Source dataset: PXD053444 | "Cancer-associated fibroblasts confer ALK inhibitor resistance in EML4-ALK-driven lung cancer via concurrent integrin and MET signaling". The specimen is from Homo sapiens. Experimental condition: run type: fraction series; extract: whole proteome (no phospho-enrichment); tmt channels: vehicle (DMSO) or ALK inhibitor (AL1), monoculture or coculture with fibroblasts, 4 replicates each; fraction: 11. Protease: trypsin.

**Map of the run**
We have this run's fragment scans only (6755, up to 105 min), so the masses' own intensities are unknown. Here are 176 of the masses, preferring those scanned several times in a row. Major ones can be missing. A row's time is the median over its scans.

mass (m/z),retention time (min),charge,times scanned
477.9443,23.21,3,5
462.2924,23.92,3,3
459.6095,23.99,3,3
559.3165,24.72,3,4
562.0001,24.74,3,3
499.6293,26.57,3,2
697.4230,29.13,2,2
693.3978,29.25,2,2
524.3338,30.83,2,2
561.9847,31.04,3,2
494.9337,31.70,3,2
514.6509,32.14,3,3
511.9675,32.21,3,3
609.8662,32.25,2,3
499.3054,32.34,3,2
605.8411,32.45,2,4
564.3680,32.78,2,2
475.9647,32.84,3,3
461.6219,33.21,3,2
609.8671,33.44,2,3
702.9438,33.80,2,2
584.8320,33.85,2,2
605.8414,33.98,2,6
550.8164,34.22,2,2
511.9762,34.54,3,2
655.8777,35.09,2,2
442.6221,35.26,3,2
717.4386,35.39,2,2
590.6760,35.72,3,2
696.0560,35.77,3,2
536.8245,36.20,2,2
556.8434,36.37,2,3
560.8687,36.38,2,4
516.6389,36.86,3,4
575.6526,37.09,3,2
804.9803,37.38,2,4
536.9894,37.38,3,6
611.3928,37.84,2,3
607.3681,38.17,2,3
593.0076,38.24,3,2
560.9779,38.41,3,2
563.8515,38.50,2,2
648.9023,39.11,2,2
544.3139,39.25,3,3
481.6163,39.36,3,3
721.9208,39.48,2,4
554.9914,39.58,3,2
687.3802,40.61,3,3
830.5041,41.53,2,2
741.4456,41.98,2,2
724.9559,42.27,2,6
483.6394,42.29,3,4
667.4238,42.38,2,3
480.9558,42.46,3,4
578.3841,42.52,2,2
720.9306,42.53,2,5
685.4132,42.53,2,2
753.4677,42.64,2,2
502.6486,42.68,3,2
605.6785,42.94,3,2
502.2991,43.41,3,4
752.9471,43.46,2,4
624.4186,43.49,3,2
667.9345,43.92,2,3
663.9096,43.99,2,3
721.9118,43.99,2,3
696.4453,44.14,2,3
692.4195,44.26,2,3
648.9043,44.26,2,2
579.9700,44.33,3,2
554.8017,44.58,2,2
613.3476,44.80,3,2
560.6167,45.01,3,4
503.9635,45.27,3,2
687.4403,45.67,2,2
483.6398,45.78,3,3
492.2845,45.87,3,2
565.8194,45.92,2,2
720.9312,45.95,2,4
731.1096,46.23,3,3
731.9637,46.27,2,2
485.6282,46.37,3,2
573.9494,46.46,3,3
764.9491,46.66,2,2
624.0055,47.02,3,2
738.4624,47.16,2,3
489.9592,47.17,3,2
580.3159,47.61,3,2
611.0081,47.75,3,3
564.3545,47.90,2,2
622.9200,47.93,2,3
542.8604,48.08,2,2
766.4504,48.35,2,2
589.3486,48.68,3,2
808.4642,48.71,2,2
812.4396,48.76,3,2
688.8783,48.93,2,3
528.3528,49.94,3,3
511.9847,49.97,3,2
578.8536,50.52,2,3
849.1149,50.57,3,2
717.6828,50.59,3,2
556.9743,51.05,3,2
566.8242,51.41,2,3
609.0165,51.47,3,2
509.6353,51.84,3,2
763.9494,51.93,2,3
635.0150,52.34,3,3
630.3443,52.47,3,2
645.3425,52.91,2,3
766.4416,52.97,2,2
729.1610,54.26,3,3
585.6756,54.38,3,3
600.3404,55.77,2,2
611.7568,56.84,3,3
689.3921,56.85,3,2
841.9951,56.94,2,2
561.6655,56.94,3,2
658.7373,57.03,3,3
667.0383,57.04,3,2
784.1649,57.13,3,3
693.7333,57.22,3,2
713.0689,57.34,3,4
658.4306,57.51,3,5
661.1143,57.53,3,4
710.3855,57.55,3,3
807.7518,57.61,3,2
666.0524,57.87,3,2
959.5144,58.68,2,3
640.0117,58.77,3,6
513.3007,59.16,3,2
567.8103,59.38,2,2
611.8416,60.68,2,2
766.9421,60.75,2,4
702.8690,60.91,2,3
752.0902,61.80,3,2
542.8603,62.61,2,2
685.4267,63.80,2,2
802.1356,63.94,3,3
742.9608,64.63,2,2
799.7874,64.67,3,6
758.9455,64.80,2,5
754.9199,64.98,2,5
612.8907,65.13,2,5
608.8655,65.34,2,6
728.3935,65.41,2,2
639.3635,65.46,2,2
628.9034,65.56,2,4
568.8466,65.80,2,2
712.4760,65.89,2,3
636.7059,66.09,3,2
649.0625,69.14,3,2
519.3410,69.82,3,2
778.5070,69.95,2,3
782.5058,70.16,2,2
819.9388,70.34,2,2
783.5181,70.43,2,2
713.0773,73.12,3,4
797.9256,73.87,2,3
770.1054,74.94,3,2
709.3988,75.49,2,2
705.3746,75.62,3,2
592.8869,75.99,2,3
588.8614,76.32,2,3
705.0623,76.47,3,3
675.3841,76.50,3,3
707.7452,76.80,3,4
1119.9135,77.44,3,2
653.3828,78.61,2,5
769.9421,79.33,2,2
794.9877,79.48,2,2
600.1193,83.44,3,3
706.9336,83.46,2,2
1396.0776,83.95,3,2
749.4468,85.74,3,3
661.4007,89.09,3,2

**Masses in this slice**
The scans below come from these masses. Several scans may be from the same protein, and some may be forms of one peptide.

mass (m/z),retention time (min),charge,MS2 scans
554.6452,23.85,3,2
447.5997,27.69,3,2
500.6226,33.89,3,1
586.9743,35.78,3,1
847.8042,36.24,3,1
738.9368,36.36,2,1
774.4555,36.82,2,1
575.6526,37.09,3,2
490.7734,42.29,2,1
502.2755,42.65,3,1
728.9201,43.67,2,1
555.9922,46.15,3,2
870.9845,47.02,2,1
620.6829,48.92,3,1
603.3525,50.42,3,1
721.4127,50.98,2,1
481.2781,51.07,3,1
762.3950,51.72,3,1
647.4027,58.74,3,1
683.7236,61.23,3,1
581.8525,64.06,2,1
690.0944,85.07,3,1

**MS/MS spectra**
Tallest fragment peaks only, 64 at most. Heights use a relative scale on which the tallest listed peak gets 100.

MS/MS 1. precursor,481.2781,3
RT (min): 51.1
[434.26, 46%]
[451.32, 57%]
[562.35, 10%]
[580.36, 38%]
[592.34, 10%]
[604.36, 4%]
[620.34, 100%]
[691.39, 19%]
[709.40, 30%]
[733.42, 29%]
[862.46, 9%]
Peptide call: [TMTpro]-MPSIEEK[TMTpro] (almost certain)
What each peak is:
451.32	y1 +K[TMTpro]
580.36	y2 +E
709.40	y3 +E
620.34	b3 +[TMTpro]-MPS
733.42	b4 +I
862.46	b5 +E
562.35	y2-H2O
691.39	y3-H2O
592.34	a3

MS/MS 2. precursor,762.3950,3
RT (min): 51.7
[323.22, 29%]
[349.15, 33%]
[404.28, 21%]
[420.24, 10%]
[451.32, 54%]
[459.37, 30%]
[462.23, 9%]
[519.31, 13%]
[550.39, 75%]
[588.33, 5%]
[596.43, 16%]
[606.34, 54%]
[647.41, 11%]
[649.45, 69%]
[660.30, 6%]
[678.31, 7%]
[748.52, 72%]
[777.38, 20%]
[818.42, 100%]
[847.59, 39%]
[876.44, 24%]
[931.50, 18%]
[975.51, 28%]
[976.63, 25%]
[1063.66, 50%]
Peptide call: no peptide assigned

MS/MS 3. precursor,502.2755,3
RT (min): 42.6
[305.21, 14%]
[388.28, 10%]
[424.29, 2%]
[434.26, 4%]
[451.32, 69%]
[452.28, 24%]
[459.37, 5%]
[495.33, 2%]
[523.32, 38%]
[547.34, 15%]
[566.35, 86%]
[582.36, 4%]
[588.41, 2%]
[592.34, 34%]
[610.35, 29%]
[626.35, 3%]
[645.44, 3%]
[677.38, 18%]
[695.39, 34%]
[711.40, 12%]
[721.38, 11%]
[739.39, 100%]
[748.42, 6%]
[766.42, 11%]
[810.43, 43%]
Peptide call: [TMTpro]-FASEAEDK[TMTpro] (almost certain)
What each peak is:
451.32	y1 +K[TMTpro]
566.35	y2 +D
695.39	y3 +E
766.42	y4 +A
452.28	b1 +[TMTpro]-F
523.32	b2 +A
610.35	b3 +S
739.39	b4 +E
810.43	b5 +A
677.38	y3-H2O
748.42	y4-H2O
592.34	b3-H2O
721.38	b4-H2O
424.29	a1
495.33	a2
582.36	a3
711.40	a4
305.21	cleaved tag

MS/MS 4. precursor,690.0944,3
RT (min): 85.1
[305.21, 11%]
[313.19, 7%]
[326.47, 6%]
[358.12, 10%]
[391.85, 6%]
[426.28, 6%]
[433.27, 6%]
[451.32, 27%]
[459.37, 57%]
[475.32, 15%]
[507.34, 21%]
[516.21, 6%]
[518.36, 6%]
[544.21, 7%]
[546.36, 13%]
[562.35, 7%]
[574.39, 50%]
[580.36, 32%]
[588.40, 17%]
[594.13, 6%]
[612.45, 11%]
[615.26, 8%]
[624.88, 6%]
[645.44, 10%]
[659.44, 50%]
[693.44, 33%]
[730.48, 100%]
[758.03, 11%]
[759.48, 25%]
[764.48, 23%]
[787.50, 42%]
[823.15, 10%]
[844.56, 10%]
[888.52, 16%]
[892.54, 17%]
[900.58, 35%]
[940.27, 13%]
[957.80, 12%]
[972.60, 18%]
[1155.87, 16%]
Peptide call: [TMTpro]-QLLQLYLQALEK[TMTpro] (almost certain)
What each peak is:
580.36	y2 +EK[TMTpro]
693.44	y3 +L
764.48	y4 +A
892.54	y5 +Q
433.27	b1 +[TMTpro]-Q
546.36	b2 +L
659.44	b3 +L
787.50	b4 +Q
900.58	b5 +L
562.35	y2-H2O
518.36	a2
313.19	internal LQA
305.21	cleaved tag

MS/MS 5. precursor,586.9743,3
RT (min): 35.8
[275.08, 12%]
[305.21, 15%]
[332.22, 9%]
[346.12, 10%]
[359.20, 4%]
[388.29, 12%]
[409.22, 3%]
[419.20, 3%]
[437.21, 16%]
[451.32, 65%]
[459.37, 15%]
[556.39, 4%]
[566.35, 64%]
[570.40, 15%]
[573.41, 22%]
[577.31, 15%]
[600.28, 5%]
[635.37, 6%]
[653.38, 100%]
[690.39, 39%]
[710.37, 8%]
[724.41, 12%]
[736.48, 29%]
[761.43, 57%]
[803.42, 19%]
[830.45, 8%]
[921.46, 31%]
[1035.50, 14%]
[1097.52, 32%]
Peptide call: TTRFALAC[Carbamidomethyl]NASDK[TMTpro] (almost certain)
What each peak is:
451.32	y1 +K[TMTpro]
566.35	y2 +D
653.38	y3 +S
724.41	y4 +A
359.20	b3 +TTR
577.31	b5 +FA
690.39	b6 +L
761.43	b7 +A
921.46	b8 +C[Carbamidomethyl]
1035.50	b9 +N
635.37	y3-H2O
275.08	internal C[Carbamidomethyl]N
346.12	internal AC[Carbamidomethyl]N

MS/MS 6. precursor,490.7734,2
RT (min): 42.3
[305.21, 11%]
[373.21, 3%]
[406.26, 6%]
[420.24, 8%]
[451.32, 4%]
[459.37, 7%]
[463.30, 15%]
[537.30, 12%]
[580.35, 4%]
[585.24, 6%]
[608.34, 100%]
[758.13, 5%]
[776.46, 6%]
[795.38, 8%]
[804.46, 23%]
Peptide call: [TMTpro]-TMAPVAS (highly likely)
What each peak is:
373.21	y4
406.26	b1 +[TMTpro]-T
537.30	b2 +M
608.34	b3 +A
804.46	b5 +PV
580.35	a3
776.46	a5
305.21	cleaved tag

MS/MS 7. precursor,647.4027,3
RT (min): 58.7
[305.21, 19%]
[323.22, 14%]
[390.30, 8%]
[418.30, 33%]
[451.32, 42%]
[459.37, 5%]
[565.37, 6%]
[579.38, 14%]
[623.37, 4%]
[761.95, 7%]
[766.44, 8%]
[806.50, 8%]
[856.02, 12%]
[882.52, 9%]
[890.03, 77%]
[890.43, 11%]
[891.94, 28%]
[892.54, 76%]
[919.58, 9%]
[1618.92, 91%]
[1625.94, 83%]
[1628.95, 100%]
Peptide call: [TMTpro]-IFSNVRINLQK[TMTpro] (almost certain)
What each peak is:
451.32	y1 +K[TMTpro]
579.38	y2 +Q
806.50	y4 +NL
919.58	y5 +I
761.95	y10(2+)
418.30	b1 +[TMTpro]-I
565.37	b2 +F
766.44	b4 +SN
390.30	a1
305.21	cleaved tag

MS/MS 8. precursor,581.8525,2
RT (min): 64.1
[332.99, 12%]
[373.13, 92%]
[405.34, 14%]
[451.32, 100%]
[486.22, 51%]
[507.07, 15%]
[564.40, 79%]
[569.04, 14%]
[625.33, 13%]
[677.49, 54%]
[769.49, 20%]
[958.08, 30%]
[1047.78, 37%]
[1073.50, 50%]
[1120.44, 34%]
Peptide call: [Acetyl]-ADSGLLLK[TMTpro] (almost certain)
What each peak is:
451.32	y1 +K[TMTpro]
564.40	y2 +L
677.49	y3 +L
373.13	b4
486.22	b5 +L

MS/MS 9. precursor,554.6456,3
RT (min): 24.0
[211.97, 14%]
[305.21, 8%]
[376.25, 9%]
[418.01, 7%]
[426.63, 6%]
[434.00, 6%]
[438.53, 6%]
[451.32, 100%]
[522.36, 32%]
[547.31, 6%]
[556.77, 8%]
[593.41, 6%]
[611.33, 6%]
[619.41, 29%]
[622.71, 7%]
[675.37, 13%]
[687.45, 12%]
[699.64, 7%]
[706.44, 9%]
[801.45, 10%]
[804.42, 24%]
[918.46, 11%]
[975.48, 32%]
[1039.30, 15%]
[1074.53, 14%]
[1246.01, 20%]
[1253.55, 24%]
Peptide call: [TMTpro]-ANGQENGHVK[TMTpro] (almost certain)
What each peak is:
451.32	y1 +K[TMTpro]
687.45	y3 +HV
376.25	b1 +[TMTpro]-A
547.31	b3 +NG
675.37	b4 +Q
804.42	b5 +E
918.46	b6 +N
975.48	b7 +G
556.77	b8(2+) +H
305.21	cleaved tag

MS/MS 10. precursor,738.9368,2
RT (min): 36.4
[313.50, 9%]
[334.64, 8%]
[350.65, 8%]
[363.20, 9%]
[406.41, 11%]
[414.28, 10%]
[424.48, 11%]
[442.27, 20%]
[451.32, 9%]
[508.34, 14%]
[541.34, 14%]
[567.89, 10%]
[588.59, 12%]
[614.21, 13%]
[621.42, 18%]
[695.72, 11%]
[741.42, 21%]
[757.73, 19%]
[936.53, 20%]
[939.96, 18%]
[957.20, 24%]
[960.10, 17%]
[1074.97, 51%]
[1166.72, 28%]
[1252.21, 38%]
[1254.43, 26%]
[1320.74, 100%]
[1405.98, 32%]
Peptide call: [TMTpro]-HVAEDLGK[TMTpro] (almost certain)
What each peak is:
451.32	y1 +K[TMTpro]
508.34	y2 +G
621.42	y3 +L
936.53	y6 +AED
442.27	b1 +[TMTpro]-H
541.34	b2 +V
741.42	b4 +AE
414.28	a1

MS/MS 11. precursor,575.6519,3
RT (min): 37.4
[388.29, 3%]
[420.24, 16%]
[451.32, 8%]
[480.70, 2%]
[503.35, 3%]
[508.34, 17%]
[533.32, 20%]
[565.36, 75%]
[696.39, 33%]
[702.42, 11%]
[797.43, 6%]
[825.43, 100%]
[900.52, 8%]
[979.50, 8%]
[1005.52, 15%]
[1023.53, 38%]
Peptide call: [TMTpro]-DLYEPTHGGK[TMTpro] (almost certain)
What each peak is:
451.32	y1 +K[TMTpro]
508.34	y2 +G
565.36	y3 +G
702.42	y4 +H
900.52	y6 +PT
420.24	b1 +[TMTpro]-D
533.32	b2 +L
696.39	b3 +Y
825.43	b4 +E
1023.53	b6 +PT
1005.52	b6-H2O
797.43	a4

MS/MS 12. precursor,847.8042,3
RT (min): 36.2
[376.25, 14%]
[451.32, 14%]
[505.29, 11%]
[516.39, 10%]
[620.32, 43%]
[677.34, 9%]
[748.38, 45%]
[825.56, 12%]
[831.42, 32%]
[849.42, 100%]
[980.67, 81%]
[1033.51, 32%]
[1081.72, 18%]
Peptide call: [TMTpro]-AEDGATPSPSNETPK[TMTpro]K[TMTpro] (almost certain)
What each peak is:
451.32	y1 +K[TMTpro]
980.67	y3 +PK[TMTpro]
1081.72	y4 +T
376.25	b1 +[TMTpro]-A
505.29	b2 +E
620.32	b3 +D
677.34	b4 +G
748.38	b5 +A
849.42	b6 +T
1033.51	b8 +PS
831.42	b6-H2O

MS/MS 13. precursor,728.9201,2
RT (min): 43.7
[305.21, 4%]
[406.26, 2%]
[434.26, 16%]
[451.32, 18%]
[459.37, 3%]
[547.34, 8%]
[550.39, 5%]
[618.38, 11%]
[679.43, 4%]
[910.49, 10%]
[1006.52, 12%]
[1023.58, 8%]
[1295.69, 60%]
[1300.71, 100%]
Peptide call: [TMTpro]-ELAC[Carbamidomethyl]EVK[TMTpro] (almost certain)
What each peak is:
451.32	y1 +K[TMTpro]
550.39	y2 +V
679.43	y3 +E
910.49	y5 +AC[Carbamidomethyl]
1023.58	y6 +L
434.26	b1 +[TMTpro]-E
547.34	b2 +L
618.38	b3 +A
1006.52	b6 +C[Carbamidomethyl]EV
406.26	a1
305.21	cleaved tag

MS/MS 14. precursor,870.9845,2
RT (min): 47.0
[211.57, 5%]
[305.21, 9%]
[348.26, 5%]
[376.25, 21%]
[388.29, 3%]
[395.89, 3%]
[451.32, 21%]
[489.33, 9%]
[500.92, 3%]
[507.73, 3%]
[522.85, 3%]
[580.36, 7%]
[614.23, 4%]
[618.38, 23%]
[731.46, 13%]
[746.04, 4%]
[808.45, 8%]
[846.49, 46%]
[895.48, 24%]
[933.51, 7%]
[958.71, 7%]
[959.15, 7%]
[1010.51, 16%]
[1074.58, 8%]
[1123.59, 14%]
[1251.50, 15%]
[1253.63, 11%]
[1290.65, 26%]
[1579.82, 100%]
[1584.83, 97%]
Peptide call: [TMTpro]-ALELDSNNEK[TMTpro] (almost certain)
What each peak is:
451.32	y1 +K[TMTpro]
580.36	y2 +E
808.45	y4 +NN
895.48	y5 +S
1010.51	y6 +D
1123.59	y7 +L
376.25	b1 +[TMTpro]-A
489.33	b2 +L
618.38	b3 +E
731.46	b4 +L
846.49	b5 +D
933.51	b6 +S
1290.65	b9 +NNE
348.26	a1
305.21	cleaved tag

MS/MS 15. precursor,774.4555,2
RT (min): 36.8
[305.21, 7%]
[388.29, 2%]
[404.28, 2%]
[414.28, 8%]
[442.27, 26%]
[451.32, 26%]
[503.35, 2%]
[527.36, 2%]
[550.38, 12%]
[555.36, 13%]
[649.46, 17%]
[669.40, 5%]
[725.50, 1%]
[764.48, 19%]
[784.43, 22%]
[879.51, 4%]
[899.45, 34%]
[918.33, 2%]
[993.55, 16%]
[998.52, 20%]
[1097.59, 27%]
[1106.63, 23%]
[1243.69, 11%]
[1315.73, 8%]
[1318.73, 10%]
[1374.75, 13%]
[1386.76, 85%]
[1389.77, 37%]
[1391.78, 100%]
Peptide call: [TMTpro]-HLNDDVVK[TMTpro] (almost certain)
What each peak is:
451.32	y1 +K[TMTpro]
550.38	y2 +V
649.46	y3 +V
764.48	y4 +D
879.51	y5 +D
993.55	y6 +N
1106.63	y7 +L
442.27	b1 +[TMTpro]-H
555.36	b2 +L
669.40	b3 +N
784.43	b4 +D
899.45	b5 +D
998.52	b6 +V
1097.59	b7 +V
414.28	a1
527.36	a2
305.21	cleaved tag

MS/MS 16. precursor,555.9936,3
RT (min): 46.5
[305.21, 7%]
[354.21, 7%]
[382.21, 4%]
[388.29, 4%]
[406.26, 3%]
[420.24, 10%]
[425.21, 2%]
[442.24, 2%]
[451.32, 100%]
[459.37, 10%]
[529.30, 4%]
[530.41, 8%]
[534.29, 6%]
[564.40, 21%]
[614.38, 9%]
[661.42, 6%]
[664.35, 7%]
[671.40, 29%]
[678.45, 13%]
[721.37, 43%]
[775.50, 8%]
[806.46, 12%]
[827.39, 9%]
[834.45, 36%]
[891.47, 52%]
Peptide call: [TMTpro]-TEEGLGPNIK[TMTpro] (almost certain)
What each peak is:
451.32	y1 +K[TMTpro]
564.40	y2 +I
678.45	y3 +N
775.50	y4 +P
406.26	b1 +[TMTpro]-T
664.35	b3 +EE
721.37	b4 +G
834.45	b5 +L
891.47	b6 +G
661.42	y3-NH3
806.46	a5
382.21	internal LGPN
305.21	cleaved tag

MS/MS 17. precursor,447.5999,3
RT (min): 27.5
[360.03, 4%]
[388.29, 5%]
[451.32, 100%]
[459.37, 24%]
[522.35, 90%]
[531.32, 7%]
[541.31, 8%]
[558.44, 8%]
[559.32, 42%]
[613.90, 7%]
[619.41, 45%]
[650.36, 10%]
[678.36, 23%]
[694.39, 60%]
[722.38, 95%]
Peptide call: [TMTpro]-ASMQPAK[TMTpro] (more likely than not)
What each peak is:
451.32	y1 +K[TMTpro]
522.35	y2 +A
619.41	y3 +P
722.38	b4
694.39	a4

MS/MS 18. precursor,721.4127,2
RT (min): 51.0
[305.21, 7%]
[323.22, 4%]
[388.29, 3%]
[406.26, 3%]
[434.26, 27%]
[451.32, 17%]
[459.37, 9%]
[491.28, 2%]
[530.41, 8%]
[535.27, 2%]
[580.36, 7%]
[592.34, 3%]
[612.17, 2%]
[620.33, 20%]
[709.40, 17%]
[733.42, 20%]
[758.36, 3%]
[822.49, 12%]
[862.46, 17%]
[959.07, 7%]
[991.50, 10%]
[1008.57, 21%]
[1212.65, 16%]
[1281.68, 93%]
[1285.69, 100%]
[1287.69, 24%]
The same neutral mass as scan 1, at another charge and at about the same time. The peaks in common include scan 1's b3, b4, b5, y1, y2 and y3.
Peptide call: [TMTpro]-MPSIEEK[TMTpro] (highly likely)
What each peak is:
451.32	y1 +K[TMTpro]
580.36	y2 +E
709.40	y3 +E
822.49	y4 +I
620.33	b3 +[TMTpro]-MPS
733.42	b4 +I
862.46	b5 +E
991.50	b6 +E
592.34	a3
305.21	cleaved tag

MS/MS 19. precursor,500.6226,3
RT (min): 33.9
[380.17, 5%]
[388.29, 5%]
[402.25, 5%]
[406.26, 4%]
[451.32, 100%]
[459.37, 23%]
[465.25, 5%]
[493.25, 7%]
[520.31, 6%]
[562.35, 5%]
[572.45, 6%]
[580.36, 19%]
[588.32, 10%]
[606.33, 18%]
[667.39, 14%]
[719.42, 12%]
Peptide call: ANGHLLLNSEK[TMTpro] (almost certain)
What each peak is:
451.32	y1 +K[TMTpro]
580.36	y2 +E
667.39	y3 +S
380.17	b4
493.25	b5 +L
606.33	b6 +L
719.42	b7 +L
562.35	y2-H2O
588.32	b6-H2O
465.25	a5

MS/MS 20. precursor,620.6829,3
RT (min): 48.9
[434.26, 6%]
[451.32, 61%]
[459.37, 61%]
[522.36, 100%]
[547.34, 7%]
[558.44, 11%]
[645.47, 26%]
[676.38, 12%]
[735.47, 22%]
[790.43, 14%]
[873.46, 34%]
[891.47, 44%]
Peptide call: [TMTpro]-EIENTYANVAK[TMTpro] (almost certain)
What each peak is:
451.32	y1 +K[TMTpro]
522.36	y2 +A
735.47	y4 +NV
434.26	b1 +[TMTpro]-E
547.34	b2 +I
676.38	b3 +E
790.43	b4 +N
891.47	b5 +T
873.46	b5-H2O

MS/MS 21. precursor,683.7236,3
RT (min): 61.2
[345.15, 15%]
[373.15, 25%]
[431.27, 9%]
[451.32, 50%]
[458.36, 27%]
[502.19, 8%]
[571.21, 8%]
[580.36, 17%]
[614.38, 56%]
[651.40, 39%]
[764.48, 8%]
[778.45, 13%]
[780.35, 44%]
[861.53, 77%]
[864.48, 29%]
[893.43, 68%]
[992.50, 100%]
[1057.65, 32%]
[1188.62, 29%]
Peptide call: [TMTpro]-EC[Carbamidomethyl]EGIVPVPLAEK[TMTpro] (almost certain)
What each peak is:
451.32	y1 +K[TMTpro]
580.36	y2 +E
651.40	y3 +A
764.48	y4 +L
861.53	y5 +P
431.27	y5(2+)
1057.65	y7 +PV
780.35	b4
893.43	b5 +I
992.50	b6 +V
1188.62	b8 +PV

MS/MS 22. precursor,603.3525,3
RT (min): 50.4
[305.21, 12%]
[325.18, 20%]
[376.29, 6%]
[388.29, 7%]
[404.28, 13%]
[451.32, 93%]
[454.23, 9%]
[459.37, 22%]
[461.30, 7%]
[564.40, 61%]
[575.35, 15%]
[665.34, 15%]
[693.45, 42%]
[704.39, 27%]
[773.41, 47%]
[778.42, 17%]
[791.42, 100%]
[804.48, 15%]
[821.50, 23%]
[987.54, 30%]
Peptide call: [TMTpro]-VGNESPVQELK[TMTpro] (almost certain)
What each peak is:
451.32	y1 +K[TMTpro]
564.40	y2 +L
693.45	y3 +E
821.50	y4 +Q
404.28	b1 +[TMTpro]-V
461.30	b2 +G
575.35	b3 +N
704.39	b4 +E
791.42	b5 +S
987.54	b7 +PV
804.48	y4-NH3
773.41	b5-H2O
376.29	a1
325.18	internal PVQ
454.23	internal PVQE
305.21	cleaved tag

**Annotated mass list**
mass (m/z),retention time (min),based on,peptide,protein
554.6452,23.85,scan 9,[TMTpro]-ANGQENGHVK[TMTpro],MARCKS (or a close relative)
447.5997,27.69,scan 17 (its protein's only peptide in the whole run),[TMTpro]-ASMQPAK[TMTpro] (uncertain),"ZNF365, if the peptide is right (rests on one peptide)"
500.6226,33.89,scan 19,ANGHLLLNSEK[TMTpro],LARS1
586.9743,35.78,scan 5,TTRFALAC[Carbamidomethyl]NASDK[TMTpro],RFC2
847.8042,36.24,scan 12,[TMTpro]-AEDGATPSPSNETPK[TMTpro]K[TMTpro],MARCKS
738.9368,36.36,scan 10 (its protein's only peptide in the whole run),[TMTpro]-HVAEDLGK[TMTpro],HADHA (rests on one peptide)
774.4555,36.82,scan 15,[TMTpro]-HLNDDVVK[TMTpro],CAV1
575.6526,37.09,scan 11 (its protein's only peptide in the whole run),[TMTpro]-DLYEPTHGGK[TMTpro],PAPSS2 (rests on one peptide)
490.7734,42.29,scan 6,[TMTpro]-TMAPVAS,RFC2
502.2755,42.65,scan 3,[TMTpro]-FASEAEDK[TMTpro],LARS1
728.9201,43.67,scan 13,[TMTpro]-ELAC[Carbamidomethyl]EVK[TMTpro],MYH10
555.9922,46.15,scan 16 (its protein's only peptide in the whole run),[TMTpro]-TEEGLGPNIK[TMTpro],STT3B (rests on one peptide)
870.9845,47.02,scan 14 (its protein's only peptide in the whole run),[TMTpro]-ALELDSNNEK[TMTpro],FKBP4 (rests on one peptide)
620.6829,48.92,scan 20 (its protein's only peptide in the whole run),[TMTpro]-EIENTYANVAK[TMTpro],CLIC2 (rests on one peptide)
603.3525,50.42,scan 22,[TMTpro]-VGNESPVQELK[TMTpro],WDR44
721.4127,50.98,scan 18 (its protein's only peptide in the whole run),[TMTpro]-MPSIEEK[TMTpro],ZNF462 (rests on one peptide)
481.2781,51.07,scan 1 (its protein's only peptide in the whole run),[TMTpro]-MPSIEEK[TMTpro],ZNF462 (rests on one peptide)
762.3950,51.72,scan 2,no label,-
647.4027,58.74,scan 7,[TMTpro]-IFSNVRINLQK[TMTpro],CAV1
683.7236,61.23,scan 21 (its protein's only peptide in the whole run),[TMTpro]-EC[Carbamidomethyl]EGIVPVPLAEK[TMTpro],MRPS6 (rests on one peptide)
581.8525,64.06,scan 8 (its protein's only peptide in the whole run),[Acetyl]-ADSGLLLK[TMTpro],NOL9 (rests on one peptide)
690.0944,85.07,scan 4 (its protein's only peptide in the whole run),[TMTpro]-QLLQLYLQALEK[TMTpro],DFFA (rests on one peptide)

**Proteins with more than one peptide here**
- Scans 3 and 19: 2 peptides of Leucine--tRNA ligase, cytoplasmic (LARS1, Q9P2J5). These scans cover residues 706-716 and 1040-1047 of its 1176 residues.
- Scans 5 and 6: 2 peptides of Replication factor C subunit 2 (RFC2, P35250). These scans cover residues 164-176 and 348-354 of its 354 residues.
- Scans 7 and 15: 2 peptides of Caveolin-1 (CAV1, Q03135). These scans cover residues 58-65 and 166-176 of its 178 residues.
- Scans 9 and 12: 2 peptides of Myristoylated alanine-rich C-kinase substrate (MARCKS, P29966). These scans cover residues 31-40 and 138-153 of its 332 residues. 1 of the peptides could also come from a close relative.